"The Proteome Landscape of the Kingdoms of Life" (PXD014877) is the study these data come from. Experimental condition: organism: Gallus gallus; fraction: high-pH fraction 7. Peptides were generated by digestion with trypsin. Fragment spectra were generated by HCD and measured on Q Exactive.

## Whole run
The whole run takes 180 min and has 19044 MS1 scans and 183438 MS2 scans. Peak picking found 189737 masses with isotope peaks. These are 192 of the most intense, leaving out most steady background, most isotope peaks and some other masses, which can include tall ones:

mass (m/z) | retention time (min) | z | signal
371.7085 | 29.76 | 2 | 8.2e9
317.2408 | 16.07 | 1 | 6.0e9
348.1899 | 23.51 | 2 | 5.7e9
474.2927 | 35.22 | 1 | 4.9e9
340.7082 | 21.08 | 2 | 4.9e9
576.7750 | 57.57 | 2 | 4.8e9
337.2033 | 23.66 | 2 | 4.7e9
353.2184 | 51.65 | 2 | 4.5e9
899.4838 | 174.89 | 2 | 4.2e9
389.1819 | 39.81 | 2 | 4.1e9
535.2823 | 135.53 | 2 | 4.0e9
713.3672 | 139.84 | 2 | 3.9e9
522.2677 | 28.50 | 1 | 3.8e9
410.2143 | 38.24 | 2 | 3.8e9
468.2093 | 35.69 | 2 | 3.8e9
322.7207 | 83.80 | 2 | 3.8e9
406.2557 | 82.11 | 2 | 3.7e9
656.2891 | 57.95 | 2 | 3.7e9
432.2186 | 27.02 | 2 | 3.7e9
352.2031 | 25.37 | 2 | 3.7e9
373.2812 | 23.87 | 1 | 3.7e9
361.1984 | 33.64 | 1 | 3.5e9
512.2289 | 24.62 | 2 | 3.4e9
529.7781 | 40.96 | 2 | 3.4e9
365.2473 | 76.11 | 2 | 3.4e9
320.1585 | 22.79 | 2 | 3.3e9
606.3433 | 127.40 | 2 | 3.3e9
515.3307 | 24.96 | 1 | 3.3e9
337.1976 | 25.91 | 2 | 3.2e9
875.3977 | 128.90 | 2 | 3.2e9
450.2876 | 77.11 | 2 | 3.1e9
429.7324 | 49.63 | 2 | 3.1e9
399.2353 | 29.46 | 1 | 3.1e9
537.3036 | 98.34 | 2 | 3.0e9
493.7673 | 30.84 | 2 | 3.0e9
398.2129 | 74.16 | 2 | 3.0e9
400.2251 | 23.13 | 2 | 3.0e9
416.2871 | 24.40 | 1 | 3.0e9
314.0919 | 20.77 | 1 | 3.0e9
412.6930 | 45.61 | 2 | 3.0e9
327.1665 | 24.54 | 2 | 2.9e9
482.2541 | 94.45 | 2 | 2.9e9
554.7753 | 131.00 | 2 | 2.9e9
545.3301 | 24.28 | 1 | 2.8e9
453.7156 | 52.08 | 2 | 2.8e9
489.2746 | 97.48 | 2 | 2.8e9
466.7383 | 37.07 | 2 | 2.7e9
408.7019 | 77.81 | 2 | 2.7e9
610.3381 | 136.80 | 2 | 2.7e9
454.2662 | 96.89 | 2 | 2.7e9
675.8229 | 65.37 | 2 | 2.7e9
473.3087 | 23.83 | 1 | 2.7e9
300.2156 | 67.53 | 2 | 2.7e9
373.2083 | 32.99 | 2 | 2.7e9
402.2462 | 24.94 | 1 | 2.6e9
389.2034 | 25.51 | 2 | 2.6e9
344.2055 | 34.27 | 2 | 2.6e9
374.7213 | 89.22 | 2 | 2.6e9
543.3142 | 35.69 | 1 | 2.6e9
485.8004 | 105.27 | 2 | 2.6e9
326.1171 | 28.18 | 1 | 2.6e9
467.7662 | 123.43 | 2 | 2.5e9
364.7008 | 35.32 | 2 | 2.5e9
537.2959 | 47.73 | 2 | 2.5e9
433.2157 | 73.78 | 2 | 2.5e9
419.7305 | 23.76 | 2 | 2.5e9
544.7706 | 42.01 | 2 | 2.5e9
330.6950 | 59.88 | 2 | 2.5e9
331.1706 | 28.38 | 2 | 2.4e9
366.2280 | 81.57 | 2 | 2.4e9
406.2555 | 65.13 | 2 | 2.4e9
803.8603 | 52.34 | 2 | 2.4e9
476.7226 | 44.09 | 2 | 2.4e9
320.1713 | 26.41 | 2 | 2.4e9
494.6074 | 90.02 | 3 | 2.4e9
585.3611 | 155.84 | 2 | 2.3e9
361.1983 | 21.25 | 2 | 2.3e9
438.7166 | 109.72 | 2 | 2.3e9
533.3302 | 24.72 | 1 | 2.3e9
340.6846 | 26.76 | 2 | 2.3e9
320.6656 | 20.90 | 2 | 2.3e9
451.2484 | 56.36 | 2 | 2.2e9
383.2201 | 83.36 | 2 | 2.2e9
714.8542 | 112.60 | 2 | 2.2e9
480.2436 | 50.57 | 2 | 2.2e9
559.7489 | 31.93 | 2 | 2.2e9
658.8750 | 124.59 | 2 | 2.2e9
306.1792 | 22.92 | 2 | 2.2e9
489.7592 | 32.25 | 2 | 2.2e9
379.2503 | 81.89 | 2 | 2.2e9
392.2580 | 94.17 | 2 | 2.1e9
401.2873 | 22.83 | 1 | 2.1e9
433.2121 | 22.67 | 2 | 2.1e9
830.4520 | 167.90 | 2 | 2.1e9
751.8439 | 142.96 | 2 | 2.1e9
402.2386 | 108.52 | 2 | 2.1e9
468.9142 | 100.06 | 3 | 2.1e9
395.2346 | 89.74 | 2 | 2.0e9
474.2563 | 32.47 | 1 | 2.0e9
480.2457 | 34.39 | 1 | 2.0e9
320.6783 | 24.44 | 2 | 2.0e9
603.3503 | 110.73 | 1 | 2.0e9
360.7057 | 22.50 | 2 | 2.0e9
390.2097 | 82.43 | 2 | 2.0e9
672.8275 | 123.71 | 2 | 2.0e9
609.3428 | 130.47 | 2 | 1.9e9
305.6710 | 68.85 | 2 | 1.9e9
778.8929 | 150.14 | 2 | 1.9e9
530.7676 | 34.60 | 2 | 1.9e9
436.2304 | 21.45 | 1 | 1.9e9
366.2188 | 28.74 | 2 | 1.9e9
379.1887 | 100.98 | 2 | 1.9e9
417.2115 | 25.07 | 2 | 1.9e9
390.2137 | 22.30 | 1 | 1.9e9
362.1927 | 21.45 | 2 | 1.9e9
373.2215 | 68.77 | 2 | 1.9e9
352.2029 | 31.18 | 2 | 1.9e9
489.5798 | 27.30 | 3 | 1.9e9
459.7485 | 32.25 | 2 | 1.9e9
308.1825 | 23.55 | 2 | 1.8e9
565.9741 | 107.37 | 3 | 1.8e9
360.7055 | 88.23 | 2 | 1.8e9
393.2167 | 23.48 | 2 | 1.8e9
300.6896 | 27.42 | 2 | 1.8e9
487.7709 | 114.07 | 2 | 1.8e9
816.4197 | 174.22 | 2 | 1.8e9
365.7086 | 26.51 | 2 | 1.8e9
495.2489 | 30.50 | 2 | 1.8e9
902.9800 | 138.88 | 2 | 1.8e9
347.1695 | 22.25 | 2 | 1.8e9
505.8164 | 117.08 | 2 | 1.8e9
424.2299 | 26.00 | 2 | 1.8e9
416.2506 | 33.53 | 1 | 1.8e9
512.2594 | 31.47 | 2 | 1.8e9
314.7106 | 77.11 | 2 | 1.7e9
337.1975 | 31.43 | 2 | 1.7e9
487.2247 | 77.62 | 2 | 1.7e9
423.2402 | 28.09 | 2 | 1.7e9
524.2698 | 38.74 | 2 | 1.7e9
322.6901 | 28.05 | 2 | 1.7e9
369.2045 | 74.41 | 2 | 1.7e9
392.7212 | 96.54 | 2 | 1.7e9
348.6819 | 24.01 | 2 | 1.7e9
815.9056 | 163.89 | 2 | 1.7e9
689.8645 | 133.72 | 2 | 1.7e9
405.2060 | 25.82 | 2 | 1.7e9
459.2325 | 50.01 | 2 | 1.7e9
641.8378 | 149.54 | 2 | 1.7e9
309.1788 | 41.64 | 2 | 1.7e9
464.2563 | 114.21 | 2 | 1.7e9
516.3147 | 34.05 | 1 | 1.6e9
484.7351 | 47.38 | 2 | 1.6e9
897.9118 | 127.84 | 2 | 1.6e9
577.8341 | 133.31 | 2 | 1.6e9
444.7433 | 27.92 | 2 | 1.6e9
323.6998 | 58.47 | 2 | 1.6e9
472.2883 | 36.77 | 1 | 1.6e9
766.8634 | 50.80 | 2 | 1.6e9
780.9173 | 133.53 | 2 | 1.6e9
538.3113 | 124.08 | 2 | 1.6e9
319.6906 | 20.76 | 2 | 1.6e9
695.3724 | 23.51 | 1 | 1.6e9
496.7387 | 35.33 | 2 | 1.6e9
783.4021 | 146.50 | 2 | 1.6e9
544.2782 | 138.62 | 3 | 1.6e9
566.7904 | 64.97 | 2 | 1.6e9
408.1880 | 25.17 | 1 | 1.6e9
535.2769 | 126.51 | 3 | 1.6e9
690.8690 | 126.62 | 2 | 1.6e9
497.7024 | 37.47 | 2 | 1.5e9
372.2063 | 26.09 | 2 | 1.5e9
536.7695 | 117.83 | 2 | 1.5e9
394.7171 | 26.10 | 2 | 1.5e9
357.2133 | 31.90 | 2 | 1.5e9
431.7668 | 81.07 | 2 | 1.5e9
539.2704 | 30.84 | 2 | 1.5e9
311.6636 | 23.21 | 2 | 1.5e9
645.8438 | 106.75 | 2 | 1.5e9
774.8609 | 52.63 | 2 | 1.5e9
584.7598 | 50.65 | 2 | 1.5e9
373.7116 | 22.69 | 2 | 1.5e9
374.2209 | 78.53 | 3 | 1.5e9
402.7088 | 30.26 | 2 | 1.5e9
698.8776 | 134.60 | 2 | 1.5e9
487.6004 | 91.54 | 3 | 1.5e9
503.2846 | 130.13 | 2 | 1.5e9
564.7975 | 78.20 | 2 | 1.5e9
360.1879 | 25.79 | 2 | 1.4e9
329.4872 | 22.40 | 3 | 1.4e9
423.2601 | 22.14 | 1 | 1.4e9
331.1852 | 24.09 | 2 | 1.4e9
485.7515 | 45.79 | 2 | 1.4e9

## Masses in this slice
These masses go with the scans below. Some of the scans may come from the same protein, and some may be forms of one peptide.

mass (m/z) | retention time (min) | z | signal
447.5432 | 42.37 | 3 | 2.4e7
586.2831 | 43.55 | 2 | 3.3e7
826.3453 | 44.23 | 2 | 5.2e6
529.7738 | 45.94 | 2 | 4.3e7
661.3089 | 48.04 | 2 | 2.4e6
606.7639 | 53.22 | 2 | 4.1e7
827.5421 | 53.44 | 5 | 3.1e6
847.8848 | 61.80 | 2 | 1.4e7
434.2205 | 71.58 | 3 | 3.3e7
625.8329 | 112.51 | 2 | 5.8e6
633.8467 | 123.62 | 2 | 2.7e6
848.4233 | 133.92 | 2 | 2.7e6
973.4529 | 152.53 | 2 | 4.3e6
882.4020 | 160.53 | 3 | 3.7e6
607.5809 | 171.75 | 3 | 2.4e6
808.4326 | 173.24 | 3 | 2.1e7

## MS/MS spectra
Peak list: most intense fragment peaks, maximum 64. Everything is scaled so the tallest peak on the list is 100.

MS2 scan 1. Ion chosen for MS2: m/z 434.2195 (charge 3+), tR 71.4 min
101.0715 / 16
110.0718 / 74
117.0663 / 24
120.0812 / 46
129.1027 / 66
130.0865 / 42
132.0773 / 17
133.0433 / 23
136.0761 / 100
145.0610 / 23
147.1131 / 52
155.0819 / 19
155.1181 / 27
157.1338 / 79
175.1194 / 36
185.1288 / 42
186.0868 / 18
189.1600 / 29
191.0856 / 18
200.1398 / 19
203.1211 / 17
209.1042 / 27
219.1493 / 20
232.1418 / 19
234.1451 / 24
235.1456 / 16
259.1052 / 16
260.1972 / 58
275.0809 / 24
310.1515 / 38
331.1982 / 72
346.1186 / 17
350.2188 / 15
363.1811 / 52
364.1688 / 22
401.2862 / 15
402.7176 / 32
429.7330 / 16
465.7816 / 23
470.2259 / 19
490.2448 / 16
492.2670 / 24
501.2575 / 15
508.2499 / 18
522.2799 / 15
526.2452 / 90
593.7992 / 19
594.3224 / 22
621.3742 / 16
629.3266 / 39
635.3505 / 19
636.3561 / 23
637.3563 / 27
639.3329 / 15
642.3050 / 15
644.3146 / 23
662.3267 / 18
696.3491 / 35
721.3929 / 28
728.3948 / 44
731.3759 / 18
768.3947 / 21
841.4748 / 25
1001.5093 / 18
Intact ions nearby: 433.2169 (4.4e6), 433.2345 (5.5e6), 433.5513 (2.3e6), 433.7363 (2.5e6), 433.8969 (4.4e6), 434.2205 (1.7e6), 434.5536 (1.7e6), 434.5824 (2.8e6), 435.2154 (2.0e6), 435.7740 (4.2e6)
Call: no confident match

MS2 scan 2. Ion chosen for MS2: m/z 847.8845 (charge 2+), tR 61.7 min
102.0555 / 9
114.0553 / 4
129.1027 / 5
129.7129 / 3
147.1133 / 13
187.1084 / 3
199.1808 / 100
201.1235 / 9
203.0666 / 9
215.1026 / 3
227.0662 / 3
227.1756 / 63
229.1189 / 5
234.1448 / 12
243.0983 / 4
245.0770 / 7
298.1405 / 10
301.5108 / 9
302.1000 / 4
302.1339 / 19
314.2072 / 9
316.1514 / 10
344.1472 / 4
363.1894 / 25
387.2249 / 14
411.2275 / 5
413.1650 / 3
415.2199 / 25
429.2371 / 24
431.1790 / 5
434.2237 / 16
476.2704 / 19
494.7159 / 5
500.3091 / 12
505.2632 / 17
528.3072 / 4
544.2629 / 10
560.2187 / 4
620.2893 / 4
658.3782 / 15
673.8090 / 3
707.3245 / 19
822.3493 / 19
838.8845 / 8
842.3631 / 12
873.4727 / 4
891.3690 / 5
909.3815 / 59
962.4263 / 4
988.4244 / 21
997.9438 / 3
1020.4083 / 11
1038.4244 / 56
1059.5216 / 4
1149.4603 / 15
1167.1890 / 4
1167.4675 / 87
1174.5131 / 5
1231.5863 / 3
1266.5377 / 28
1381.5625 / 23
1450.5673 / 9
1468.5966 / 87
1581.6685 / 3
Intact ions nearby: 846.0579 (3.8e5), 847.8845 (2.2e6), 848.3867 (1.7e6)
Call: ILSDVEESDSDAASEK [firm]
Assigned peaks: 147.11 -> y1+, 363.19 -> y3+, 434.22 -> y4+, 505.26 -> y5+, 620.29 -> y6+, 707.32 -> y7+, 822.35 -> y8+, 909.38 -> y9+, 1038.42 -> y10+, 1167.47 -> y11+, 1266.54 -> y12+, 1381.56 -> y13+, 1468.60 -> y14+, 1581.67 -> y15+, 227.18 -> b2+, 314.21 -> b3+, 429.24 -> b4+, 528.31 -> b5+, 129.10 -> y1-H2O+, 891.37 -> y9-H2O+, 1020.41 -> y10-H2O+, 1149.46 -> y11-H2O+, 411.23 -> b4-H2O+, 199.18 -> a2+, 500.31 -> a5+, 838.88 -> prec-H2O++, 187.11 -> int DV-CO, 201.12 -> int LS, 203.07 -> int SD, 215.10 -> int DV, 229.12 -> int VE, 298.14 -> int LSD-H2O, 302.13 -> int SDV, 316.15 -> int LSD, 344.15 -> int DVE, 415.22 -> int LSDV, 431.18 -> int SDVE, 102.06 -> E immonium

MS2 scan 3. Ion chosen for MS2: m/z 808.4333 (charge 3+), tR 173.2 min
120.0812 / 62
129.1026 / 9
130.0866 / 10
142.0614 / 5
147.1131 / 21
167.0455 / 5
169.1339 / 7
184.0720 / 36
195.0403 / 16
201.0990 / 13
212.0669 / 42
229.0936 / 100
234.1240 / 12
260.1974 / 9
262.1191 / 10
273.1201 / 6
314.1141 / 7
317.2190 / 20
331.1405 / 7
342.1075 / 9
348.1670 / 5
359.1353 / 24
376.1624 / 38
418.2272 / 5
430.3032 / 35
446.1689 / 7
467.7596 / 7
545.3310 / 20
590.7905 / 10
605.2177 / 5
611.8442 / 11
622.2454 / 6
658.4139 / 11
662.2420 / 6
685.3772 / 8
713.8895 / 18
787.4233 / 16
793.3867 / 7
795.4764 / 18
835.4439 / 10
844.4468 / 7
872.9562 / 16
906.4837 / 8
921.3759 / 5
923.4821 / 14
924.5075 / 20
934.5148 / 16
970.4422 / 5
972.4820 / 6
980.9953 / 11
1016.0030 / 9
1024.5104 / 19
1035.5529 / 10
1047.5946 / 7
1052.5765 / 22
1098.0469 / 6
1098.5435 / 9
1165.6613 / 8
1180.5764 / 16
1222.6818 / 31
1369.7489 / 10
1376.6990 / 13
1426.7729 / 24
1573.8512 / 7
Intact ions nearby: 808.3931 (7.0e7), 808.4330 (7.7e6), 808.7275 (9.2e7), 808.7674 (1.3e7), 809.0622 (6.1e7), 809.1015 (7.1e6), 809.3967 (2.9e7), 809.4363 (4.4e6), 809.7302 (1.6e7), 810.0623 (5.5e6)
Call: SQHLQLQVIPVPLDYTSEDIK [good]
Assigned peaks: 147.11 -> y1+, 260.20 -> y2+, 970.44 -> y8+, 1180.58 -> y10+, 590.79 -> y10++, 1376.70 -> y12+, 835.44 -> b7+, 418.23 -> b7++, 934.51 -> b8+, 467.76 -> b8++, 1047.59 -> b9+, 129.10 -> y1-H2O+, 130.09 -> y1-NH3+
Likely co-fragmented peptide: NNFSDTGNFGFGIQEHIDLGIK (3+, m/z 808.39): 229.09 -> b2+, 317.22 -> y3+, 376.16 -> b3+, 430.30 -> y4+, 545.33 -> y5+, 658.41 -> y6+, 795.48 -> y7+, 1052.58 -> y9+, 1165.66 -> y10+, 1222.68 -> y11+, 1369.75 -> y12+, 1426.77 -> y13+, 1573.85 -> y14+

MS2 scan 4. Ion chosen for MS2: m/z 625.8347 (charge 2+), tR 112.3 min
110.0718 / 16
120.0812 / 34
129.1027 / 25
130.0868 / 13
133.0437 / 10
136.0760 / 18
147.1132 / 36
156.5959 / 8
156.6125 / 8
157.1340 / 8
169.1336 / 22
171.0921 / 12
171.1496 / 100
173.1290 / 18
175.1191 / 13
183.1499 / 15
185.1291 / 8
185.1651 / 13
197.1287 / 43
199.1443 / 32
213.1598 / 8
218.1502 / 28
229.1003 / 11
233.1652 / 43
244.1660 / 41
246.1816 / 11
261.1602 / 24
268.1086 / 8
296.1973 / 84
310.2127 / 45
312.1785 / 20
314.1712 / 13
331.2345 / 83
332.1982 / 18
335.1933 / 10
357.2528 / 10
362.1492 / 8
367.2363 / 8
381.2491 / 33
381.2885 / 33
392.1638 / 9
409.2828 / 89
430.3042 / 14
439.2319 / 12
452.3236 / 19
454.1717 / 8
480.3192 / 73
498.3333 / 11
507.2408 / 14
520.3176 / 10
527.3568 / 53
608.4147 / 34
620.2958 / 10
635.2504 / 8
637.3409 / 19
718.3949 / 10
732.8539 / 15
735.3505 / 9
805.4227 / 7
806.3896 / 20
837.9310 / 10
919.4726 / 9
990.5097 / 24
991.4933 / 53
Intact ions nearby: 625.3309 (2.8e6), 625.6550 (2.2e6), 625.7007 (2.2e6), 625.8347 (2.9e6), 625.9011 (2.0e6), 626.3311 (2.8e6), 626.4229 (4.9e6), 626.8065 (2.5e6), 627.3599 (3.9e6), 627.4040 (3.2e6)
Call: FIALAEVGN(+0.98)TSK [good]
Assigned peaks: 147.11 -> y1+, 335.19 -> y3+, 507.24 -> y5+, 735.35 -> y7+, 806.39 -> y8+, 919.47 -> y9+, 990.51 -> y10+, 261.16 -> b2+, 332.20 -> b3+, 129.10 -> y1-H2O+, 130.09 -> y1-NH3+, 233.17 -> a2+, 120.08 -> F immonium

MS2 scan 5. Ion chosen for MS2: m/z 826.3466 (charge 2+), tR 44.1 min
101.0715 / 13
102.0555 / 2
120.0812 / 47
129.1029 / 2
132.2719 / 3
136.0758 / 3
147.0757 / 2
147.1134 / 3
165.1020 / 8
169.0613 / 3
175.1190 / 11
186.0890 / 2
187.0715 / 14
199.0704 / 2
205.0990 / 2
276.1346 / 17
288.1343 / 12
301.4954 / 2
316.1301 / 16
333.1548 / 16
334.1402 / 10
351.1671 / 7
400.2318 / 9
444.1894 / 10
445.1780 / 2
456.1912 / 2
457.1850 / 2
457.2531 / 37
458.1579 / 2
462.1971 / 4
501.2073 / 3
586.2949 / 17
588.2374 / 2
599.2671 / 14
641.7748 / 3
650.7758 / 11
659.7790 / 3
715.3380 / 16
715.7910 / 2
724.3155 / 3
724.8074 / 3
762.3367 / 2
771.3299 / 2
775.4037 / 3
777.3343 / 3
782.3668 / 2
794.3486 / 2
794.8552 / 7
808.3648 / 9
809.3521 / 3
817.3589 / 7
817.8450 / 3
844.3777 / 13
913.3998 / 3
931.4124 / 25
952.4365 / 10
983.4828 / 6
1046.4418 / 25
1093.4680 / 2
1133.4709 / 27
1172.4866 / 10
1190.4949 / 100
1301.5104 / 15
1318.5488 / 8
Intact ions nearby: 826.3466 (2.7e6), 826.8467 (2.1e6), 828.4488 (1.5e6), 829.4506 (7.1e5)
Call: EGFQGSDSEEEGPQR [firm]
Assigned peaks: 175.12 -> y1+, 400.23 -> y3+, 457.25 -> y4+, 586.29 -> y5+, 715.34 -> y6+, 844.38 -> y7+, 931.41 -> y8+, 1046.44 -> y9+, 1133.47 -> y10+, 1190.49 -> y11+, 1318.55 -> y12+, 659.78 -> y12++, 187.07 -> b2+, 334.14 -> b3+, 462.20 -> b4+, 913.40 -> y8-H2O+, 1172.49 -> y11-H2O+, 650.78 -> y12-H2O++, 724.32 -> y13-H2O++, 724.81 -> y13-NH3++, 169.06 -> b2-H2O+, 316.13 -> b3-H2O+, 444.19 -> b4-H2O+, 501.21 -> b5-H2O+, 588.24 -> b6-H2O+, 102.06 -> a1+, 186.09 -> int QG, 205.10 -> int GF, 276.13 -> int FQ, 333.15 -> int GFQ, 101.07 -> Q immonium, 120.08 -> F immonium

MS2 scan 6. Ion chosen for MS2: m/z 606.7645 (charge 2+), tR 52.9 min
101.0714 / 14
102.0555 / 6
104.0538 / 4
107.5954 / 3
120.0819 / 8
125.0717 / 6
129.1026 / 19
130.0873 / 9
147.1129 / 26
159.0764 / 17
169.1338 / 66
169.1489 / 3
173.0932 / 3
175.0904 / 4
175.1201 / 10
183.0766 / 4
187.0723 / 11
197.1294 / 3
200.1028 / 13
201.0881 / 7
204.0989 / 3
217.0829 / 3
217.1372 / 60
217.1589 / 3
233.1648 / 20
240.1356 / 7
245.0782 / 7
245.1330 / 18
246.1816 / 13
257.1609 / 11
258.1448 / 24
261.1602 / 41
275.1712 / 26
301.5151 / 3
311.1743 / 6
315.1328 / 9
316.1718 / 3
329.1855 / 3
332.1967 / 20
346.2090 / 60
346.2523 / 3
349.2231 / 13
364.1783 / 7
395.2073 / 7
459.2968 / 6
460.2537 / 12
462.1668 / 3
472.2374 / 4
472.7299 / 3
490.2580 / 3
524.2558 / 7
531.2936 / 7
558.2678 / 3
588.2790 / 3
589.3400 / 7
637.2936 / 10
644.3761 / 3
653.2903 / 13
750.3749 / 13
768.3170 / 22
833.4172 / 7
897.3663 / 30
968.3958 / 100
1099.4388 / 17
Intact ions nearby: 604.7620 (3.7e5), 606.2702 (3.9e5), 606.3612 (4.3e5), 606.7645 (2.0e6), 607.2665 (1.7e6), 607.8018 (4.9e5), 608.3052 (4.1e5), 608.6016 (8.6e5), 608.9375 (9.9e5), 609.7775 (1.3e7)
Call: LMAEDEEGYR [firm]
Assigned peaks: 175.12 -> y1+, 395.21 -> y3+, 524.26 -> y4+, 653.29 -> y5+, 768.32 -> y6+, 897.37 -> y7+, 968.40 -> y8+, 1099.44 -> y9+, 245.13 -> b2+, 316.17 -> b3+, 217.14 -> a2+, 102.06 -> E immonium, 104.05 -> M immonium

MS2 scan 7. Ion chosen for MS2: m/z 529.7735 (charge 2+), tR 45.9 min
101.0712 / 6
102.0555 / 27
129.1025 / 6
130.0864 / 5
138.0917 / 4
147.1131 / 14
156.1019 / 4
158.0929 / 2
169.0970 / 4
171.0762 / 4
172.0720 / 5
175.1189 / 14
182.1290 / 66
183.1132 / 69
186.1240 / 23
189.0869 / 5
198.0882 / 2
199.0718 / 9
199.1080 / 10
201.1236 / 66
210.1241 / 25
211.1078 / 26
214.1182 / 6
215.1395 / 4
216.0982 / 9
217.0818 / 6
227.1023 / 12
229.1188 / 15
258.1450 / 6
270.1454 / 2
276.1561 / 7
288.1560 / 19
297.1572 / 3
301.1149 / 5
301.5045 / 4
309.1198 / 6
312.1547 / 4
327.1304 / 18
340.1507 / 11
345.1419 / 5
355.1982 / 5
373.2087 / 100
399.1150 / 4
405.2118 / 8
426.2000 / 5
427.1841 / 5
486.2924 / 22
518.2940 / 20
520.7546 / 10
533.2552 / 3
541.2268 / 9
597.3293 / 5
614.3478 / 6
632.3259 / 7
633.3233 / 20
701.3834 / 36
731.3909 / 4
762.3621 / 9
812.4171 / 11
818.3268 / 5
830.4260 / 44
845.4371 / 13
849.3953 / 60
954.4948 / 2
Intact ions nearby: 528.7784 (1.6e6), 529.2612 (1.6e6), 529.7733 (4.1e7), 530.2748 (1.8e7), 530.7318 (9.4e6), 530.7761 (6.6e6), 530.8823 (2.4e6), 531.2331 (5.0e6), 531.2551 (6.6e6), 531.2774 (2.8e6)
Call: EVESQLPEK [firm]
Assigned peaks: 147.11 -> y1+, 276.16 -> y2+, 373.21 -> y3+, 486.29 -> y4+, 614.35 -> y5+, 701.38 -> y6+, 830.43 -> y7+, 229.12 -> b2+, 129.10 -> y1-H2O+, 130.09 -> y1-NH3+, 258.15 -> y2-H2O+, 355.20 -> y3-H2O+, 597.33 -> y5-NH3+, 812.42 -> y7-H2O+, 211.11 -> b2-H2O+, 340.15 -> b3-H2O+, 427.18 -> b4-H2O+, 102.06 -> a1+, 201.12 -> a2+, 189.09 -> int ES-CO, 198.09 -> int SQ-H2O, 199.07 -> int ES-H2O, 199.11 -> int PE-CO, 216.10 -> int SQ, 217.08 -> int ES, 227.10 -> int PE, 327.13 -> int ESQ-H2O, 345.14 -> int ESQ, 101.07 -> Q immonium
Likely co-fragmented peptide: NVNVVEQEK (2+, m/z 529.78): 214.12 -> b2+, 533.26 -> y4+, 632.33 -> y5+, 731.39 -> y6+, 845.44 -> y7+

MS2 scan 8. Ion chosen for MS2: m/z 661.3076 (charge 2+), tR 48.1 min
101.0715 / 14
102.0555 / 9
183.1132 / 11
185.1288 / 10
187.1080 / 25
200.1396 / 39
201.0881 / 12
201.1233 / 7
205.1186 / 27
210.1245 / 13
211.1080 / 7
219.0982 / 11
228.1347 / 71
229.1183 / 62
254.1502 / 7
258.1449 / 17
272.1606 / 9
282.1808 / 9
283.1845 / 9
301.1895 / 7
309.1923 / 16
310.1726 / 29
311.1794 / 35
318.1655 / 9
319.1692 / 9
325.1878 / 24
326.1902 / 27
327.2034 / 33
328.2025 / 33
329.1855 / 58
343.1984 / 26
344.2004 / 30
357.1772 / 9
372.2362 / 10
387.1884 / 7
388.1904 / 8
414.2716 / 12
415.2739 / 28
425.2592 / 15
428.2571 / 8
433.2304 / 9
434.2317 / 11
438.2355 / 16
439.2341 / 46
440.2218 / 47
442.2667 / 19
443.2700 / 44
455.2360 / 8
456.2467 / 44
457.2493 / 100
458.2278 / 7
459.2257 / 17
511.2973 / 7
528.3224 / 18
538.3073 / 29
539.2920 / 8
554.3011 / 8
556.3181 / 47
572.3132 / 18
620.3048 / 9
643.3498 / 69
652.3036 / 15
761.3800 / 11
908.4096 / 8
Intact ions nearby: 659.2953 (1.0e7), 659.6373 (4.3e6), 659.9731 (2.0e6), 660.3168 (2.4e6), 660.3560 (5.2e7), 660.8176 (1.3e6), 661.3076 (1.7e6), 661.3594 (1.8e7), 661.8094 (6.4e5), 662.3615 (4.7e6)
Call: QGEVM(+15.99)ESLEQR [speculative]
Assigned peaks: 761.38 -> y6+, 908.41 -> y7+, 101.07 -> a1+, 652.30 -> prec-H2O++, 102.06 -> E immonium

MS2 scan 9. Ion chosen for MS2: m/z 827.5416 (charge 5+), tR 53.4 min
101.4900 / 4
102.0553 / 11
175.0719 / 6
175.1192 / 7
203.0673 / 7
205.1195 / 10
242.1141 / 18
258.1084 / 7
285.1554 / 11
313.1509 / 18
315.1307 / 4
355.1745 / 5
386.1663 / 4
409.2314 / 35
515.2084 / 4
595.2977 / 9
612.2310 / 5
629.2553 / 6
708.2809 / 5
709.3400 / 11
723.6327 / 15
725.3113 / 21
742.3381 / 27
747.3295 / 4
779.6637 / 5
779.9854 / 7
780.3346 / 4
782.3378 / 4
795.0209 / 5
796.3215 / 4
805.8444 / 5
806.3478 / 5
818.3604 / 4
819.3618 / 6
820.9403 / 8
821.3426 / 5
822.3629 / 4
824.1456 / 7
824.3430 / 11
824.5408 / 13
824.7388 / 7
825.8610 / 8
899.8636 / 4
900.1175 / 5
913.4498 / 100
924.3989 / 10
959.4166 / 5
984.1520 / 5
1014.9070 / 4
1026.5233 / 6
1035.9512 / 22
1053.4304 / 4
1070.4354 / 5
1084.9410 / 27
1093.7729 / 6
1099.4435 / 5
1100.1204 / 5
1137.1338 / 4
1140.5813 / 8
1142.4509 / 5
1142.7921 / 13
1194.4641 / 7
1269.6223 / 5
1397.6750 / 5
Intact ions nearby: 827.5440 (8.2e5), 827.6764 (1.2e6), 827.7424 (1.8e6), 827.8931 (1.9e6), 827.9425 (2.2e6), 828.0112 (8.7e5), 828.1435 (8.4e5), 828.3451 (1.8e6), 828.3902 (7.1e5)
Call: DSDSDTEDRPNQHLSDSENEDALNHQGSDSENGEPHR [good]
Assigned peaks: 175.12 -> y1+, 409.23 -> y3+, 205.12 -> y3++, 595.30 -> y5+, 709.34 -> y6+, 355.17 -> y6++, 725.31 -> y13++, 782.34 -> y14++, 203.07 -> b2+, 805.84 -> b14++, 1014.91 -> b18++, 1070.44 -> b29+++, 1099.44 -> b30+++, 1142.45 -> b31+++, 175.07 -> a2+, 824.15 -> prec-NH3^5, 102.06 -> E immonium, 806.35 -> b14++ 13C, 824.34 -> prec-NH3^5 13C, 824.54 -> prec-NH3^5 13C2, 824.74 -> prec-NH3^5 13C3, 1142.79 -> b31+++ 13C

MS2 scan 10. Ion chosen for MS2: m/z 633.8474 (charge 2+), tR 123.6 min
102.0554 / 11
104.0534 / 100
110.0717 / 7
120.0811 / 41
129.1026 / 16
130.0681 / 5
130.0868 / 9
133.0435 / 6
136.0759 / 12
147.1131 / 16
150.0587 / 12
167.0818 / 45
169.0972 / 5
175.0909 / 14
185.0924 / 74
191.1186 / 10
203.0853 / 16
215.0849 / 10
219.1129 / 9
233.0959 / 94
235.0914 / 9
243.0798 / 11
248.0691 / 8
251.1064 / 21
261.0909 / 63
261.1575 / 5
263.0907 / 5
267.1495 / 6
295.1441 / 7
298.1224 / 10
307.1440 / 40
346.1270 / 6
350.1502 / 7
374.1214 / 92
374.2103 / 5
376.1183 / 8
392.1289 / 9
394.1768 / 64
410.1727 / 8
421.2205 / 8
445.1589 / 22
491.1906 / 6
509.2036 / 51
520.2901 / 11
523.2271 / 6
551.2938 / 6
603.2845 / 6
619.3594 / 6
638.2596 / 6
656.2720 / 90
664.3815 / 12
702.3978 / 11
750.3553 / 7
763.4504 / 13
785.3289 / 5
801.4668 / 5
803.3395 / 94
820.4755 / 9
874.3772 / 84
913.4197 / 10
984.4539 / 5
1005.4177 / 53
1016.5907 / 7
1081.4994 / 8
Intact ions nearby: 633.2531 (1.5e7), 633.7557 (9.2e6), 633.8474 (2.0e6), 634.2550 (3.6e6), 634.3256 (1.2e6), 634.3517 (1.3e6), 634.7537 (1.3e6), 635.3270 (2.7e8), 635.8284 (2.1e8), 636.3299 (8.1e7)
Call: VGGVTHLVGPVTM [firm]
Assigned peaks: 150.06 -> y1+, 251.11 -> y2+, 551.29 -> b6+, 664.38 -> b7+, 763.45 -> b8+, 820.48 -> b9+, 1016.59 -> b11+, 233.10 -> y2-H2O+, 267.15 -> b6-H2O++, 129.10 -> a2+, 104.05 -> M immonium, 110.07 -> H immonium

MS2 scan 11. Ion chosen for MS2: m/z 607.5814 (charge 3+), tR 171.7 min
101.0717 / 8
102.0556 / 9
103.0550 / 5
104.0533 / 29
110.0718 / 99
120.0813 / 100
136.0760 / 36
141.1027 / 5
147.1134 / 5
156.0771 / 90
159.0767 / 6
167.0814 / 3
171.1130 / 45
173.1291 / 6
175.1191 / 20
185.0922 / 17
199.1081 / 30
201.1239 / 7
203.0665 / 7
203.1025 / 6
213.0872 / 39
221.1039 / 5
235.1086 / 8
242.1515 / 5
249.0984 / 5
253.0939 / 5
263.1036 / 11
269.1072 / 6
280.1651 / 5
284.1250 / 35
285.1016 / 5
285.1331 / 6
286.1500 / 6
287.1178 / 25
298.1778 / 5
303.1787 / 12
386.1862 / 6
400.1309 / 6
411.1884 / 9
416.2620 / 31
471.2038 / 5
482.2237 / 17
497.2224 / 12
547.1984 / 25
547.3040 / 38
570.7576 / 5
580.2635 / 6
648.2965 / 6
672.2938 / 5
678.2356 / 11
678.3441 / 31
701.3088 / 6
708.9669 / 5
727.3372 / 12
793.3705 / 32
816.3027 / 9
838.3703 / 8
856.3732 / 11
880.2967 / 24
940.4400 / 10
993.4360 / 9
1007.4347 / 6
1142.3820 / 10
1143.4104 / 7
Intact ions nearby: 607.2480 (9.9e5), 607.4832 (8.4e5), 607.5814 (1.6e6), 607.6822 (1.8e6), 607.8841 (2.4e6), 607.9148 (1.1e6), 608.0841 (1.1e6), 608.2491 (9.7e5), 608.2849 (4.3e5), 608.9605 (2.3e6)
Call: HM(+15.99)DFMSDFDMMLQR with an M+1 precursor [firm]
Assigned peaks: 175.12 -> y1+, 303.18 -> y2+, 416.26 -> y3+, 547.30 -> y4+, 678.34 -> y5+, 793.37 -> y6+, 940.44 -> y7+, 285.10 -> b2+, 400.13 -> b3+, 547.20 -> b4+, 678.24 -> b5+, 880.30 -> b7+, 286.15 -> y2-NH3+, 221.10 -> b2-CH4SO+, 816.30 -> b7-CH4SO+, 203.07 -> int SD, 235.11 -> int DF-CO, 242.15 -> int LQ, 263.10 -> int DF, 101.07 -> Q immonium, 104.05 -> M immonium, 110.07 -> H immonium, 120.08 -> F immonium

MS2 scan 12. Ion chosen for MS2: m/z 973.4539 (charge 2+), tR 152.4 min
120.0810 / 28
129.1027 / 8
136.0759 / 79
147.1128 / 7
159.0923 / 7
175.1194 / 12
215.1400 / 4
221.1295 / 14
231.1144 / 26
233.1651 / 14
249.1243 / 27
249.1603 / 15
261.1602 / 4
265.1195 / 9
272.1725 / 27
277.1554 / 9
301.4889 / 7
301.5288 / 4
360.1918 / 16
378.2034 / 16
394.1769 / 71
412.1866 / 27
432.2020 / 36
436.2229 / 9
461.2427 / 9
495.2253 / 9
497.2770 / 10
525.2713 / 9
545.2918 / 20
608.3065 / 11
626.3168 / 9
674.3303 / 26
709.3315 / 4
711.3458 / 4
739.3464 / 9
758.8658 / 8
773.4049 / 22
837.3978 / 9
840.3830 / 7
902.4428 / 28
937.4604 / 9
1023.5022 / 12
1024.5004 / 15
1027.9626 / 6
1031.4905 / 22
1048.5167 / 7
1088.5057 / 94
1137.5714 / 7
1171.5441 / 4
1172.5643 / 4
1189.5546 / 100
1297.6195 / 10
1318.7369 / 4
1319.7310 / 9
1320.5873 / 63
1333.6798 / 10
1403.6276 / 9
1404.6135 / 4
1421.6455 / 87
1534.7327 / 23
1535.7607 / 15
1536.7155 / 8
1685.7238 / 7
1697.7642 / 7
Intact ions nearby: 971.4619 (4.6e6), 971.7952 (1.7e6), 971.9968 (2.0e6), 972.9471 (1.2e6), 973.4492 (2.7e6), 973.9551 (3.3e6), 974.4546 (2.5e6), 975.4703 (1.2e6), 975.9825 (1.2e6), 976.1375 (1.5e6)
Call: FTYLTMTGEEVELC(+57.02)PR [firm]
Assigned peaks: 175.12 -> y1+, 272.17 -> y2+, 432.20 -> y3+, 545.29 -> y4+, 674.33 -> y5+, 773.40 -> y6+, 902.44 -> y7+, 1031.49 -> y8+, 1088.51 -> y9+, 1189.55 -> y10+, 1320.59 -> y11+, 1421.65 -> y12+, 1534.73 -> y13+, 249.12 -> b2+, 412.19 -> b3+, 525.27 -> b4+, 626.32 -> b5+, 1171.54 -> y10-H2O+, 1403.63 -> y12-H2O+, 1404.61 -> y12-NH3+, 758.87 -> y13-H2O++, 231.11 -> b2-H2O+, 394.18 -> b3-H2O+, 608.31 -> b5-H2O+, 739.35 -> b6-H2O+, 221.13 -> a2+, 497.28 -> a4+, 215.14 -> int LT, 249.16 -> int YL-CO, 265.12 -> int TY, 277.16 -> int YL, 360.19 -> int TYL-H2O, 378.20 -> int TYL, 120.08 -> F immonium, 136.08 -> Y immonium

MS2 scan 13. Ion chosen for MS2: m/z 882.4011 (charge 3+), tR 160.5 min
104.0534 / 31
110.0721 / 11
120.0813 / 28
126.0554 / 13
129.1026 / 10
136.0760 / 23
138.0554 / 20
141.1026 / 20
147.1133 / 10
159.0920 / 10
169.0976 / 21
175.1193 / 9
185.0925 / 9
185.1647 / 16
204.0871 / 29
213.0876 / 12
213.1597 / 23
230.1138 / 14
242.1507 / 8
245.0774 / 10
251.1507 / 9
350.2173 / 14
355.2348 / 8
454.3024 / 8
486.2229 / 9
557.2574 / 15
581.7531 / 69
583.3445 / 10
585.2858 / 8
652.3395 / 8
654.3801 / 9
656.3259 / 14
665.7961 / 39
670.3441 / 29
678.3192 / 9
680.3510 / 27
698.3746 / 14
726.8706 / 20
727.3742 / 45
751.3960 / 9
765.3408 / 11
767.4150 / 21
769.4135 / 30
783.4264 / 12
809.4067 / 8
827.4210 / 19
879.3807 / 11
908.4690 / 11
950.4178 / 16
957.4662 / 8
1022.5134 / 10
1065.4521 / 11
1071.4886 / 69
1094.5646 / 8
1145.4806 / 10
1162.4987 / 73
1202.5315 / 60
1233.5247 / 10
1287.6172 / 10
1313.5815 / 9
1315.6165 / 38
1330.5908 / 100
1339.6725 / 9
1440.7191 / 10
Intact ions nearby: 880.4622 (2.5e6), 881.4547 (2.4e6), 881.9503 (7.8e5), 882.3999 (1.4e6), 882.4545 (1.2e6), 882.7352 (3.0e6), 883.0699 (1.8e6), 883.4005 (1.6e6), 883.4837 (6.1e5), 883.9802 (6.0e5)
Call: HIVSWGFEDMLPAPDANSGSSGENK [firm]
Assigned peaks: 147.11 -> y1+, 765.34 -> y8+, 879.38 -> y9+, 950.42 -> y10+, 1065.45 -> y11+, 1162.50 -> y12+, 581.75 -> y12++, 1233.52 -> y13+, 1330.59 -> y14+, 665.80 -> y14++, 251.15 -> b2+, 350.22 -> b3+, 680.35 -> b6+, 827.42 -> b7+, 1071.49 -> b9+, 1202.53 -> b10+, 1315.62 -> b11+, 129.10 -> y1-H2O+, 1145.48 -> y12-NH3+, 809.41 -> b7-H2O+, 1287.62 -> a11+, 141.10 -> int PA-CO, 169.10 -> int PA, 185.09 -> int PD-CO, 185.16 -> int IV-CO, 213.09 -> int PD, 213.16 -> int IV, 245.08 -> int ED, 104.05 -> M immonium, 110.07 -> H immonium, 120.08 -> F immonium, 159.09 -> W immonium

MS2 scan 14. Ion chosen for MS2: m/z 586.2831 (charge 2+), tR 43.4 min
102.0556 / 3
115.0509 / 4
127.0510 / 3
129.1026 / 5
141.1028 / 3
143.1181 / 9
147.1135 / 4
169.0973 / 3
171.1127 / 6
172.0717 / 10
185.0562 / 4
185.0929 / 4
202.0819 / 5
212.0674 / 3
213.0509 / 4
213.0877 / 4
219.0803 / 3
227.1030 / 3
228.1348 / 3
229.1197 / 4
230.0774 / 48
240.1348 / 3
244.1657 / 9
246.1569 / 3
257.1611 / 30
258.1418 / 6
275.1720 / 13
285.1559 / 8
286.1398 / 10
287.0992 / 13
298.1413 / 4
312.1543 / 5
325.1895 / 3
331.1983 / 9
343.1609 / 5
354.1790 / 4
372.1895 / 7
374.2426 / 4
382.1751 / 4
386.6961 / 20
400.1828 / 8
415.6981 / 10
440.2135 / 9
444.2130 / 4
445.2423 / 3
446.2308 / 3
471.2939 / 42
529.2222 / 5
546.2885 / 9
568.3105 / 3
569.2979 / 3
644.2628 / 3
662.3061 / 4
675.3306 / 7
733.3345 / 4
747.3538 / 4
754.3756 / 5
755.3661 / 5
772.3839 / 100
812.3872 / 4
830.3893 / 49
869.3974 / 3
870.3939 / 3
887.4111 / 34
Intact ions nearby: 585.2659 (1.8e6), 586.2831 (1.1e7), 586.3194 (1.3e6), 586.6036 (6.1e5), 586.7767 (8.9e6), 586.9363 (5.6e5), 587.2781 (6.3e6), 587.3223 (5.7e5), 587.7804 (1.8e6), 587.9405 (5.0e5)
Call: GGGLDPETNSPK [firm]
Assigned peaks: 147.11 -> y1+, 244.17 -> y2+, 331.20 -> y3+, 445.24 -> y4+, 546.29 -> y5+, 675.33 -> y6+, 772.38 -> y7+, 386.70 -> y7++, 887.41 -> y8+, 444.21 -> y8++, 115.05 -> b2+, 172.07 -> b3+, 285.16 -> b4+, 400.18 -> b5+, 129.10 -> y1-H2O+, 754.38 -> y7-H2O+, 869.40 -> y8-H2O+, 382.18 -> b5-H2O+, 257.16 -> a4+, 372.19 -> a5+, 143.12 -> int GL-CO, 171.11 -> int GL, 185.09 -> int SP, 202.08 -> int NS, 213.09 -> int DP, 227.10 -> int PE, 228.13 -> int GGL, 229.12 -> int LD, 286.14 -> int GLD, 343.16 -> int GGLD, 529.22 -> int PETNS, 102.06 -> E immonium

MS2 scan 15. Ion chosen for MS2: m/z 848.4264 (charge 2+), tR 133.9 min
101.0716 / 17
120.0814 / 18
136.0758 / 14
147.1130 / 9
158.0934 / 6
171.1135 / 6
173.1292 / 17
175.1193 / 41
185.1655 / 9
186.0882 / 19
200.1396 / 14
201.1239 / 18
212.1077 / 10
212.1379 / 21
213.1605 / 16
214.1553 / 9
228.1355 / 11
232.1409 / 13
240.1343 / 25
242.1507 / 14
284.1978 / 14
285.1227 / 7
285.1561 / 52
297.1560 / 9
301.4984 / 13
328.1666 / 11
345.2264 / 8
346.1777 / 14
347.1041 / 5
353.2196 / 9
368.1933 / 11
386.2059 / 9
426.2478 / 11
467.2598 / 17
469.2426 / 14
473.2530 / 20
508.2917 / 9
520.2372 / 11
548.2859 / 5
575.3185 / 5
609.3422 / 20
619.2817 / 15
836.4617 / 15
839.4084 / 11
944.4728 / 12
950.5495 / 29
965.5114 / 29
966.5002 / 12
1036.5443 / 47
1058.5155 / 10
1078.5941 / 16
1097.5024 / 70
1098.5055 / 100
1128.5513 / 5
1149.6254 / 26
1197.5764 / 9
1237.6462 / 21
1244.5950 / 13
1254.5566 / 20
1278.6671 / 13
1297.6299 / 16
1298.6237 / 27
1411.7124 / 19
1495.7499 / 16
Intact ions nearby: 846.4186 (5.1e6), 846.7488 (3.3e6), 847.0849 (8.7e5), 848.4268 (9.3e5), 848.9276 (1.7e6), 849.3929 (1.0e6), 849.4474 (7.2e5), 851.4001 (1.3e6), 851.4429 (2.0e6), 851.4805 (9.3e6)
Call: VTGC(+57.02)ELAENITYLGR [firm]
Assigned peaks: 175.12 -> y1+, 232.14 -> y2+, 345.23 -> y3+, 508.29 -> y4+, 609.34 -> y5+, 836.46 -> y7+, 965.51 -> y8+, 1036.54 -> y9+, 1149.63 -> y10+, 575.32 -> y10++, 1278.67 -> y11+, 1495.75 -> y13+, 201.12 -> b2+, 158.09 -> y1-NH3+, 240.13 -> b3-H2O+, 173.13 -> a2+, 839.41 -> prec-H2O++, 347.10 -> int GC(+57.02)E, 136.08 -> Y immonium

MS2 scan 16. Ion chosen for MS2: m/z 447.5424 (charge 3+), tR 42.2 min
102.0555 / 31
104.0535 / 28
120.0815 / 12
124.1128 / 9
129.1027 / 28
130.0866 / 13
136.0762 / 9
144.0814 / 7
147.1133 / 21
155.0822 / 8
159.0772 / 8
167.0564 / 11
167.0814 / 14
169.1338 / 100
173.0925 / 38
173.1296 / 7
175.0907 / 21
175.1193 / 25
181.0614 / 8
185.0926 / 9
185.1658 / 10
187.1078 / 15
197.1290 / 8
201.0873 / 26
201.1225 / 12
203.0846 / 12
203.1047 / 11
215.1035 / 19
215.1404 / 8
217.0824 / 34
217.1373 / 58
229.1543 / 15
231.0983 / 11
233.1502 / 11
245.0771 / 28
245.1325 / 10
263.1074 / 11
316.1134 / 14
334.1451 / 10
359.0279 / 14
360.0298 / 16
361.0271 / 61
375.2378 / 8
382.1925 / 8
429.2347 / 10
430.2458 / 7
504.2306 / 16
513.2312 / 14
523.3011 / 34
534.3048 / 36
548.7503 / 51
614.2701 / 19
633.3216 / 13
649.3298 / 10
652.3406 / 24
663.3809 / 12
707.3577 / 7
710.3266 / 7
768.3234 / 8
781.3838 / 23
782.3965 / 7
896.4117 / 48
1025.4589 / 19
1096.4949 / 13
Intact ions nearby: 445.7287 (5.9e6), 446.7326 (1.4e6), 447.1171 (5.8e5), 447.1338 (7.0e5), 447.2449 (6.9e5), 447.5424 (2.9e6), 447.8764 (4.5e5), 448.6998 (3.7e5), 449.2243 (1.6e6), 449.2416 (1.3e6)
Compared with scan 6, this peptide measures about 128.09 Da heavier. Shared peaks include that scan's b2+. Shifted by that mass: scan 6's y3+ to 523.30 (y4+ here), y4+ to 652.34 (y5+ here), y5+ to 781.38 (y6+ here), y6+ to 896.41 (y7+ here), y7+ to 1025.46 (y8+ here).
Call: LMAEDEEGYRK [firm]
Assigned peaks: 147.11 -> y1+, 523.30 -> y4+, 652.34 -> y5+, 781.38 -> y6+, 896.41 -> y7+, 1025.46 -> y8+, 513.23 -> y8++, 1096.49 -> y9+, 548.75 -> y9++, 614.27 -> y10++, 245.13 -> b2+, 129.10 -> y1-H2O+, 130.09 -> y1-NH3+, 382.19 -> y6-H2O++, 504.23 -> y8-H2O++, 217.14 -> a2+, 316.11 -> int AED, 102.06 -> E immonium, 104.05 -> M immonium, 136.08 -> Y immonium

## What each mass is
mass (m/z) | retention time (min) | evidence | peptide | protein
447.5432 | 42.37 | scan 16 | LMAEDEEGYRK | SMARCA2 (or a close relative)
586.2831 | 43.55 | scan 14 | GGGLDPETNSPK | CWF19L1
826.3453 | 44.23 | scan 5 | EGFQGSDSEEEGPQR | IWS1
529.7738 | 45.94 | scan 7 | EVESQLPEK | SMARCA2
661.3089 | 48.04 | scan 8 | QGEVM(+15.99)ESLEQR (only a guess) | CWF19L1, if the peptide is right
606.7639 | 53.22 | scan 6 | LMAEDEEGYR | SMARCA2 (or a close relative)
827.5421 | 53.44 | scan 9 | DSDSDTEDRPNQHLSDSENEDALNHQGSDSENGEPHR | IWS1
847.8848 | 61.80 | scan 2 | ILSDVEESDSDAASEK | IWS1
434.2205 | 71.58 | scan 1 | not assigned | -
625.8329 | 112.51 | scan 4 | FIALAEVGN(+0.98)TSK | CWF19L1
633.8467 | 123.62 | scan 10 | VGGVTHLVGPVTM | HECTD4
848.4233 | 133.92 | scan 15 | VTGC(+57.02)ELAENITYLGR | CWF19L1
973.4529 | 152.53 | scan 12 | FTYLTMTGEEVELC(+57.02)PR | HECTD4
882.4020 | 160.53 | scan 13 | HIVSWGFEDMLPAPDANSGSSGENK | HECTD4
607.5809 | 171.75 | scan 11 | HM(+15.99)DFMSDFDMMLQR with an M+1 precursor | IWS1
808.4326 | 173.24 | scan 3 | SQHLQLQVIPVPLDYTSEDIK | CWF19L1

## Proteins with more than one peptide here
- Scans 2, 5, 9 and 11: 4 peptides of Interacts with SUPT6H, CTD assembly factor 1 (IWS1, E1BRQ9). These scans cover residues 106-142, 227-241, 282-297 and 393-406 of its 690 residues.
- Scans 3, 4, 14 and 15: 4 peptides of CWF19-like protein 1 (CWF19L1, A0A8V0XYS4). These scans cover residues 84-98, 223-234, 411-431 and 710-721 of its 1167 residues. Scan 8 may belong here too.
- Scans 6, 7 and 16: 3 peptides of SWI/SNF-related matrix-associated actin-dependent regulator of chromatin subfamily A member 2 (SMARCA2, P51531, Homo sapiens). These scans cover residues 506-516 and 953-961 of its 1590 residues. 2 of the peptides could also come from a close relative.
- Scans 10, 12 and 13: 3 peptides of HECT domain E3 ubiquitin protein ligase 4 (HECTD4, A0A8V0ZZS1). These scans cover residues 169-193, 1532-1544 and 4110-4125 of its 4316 residues.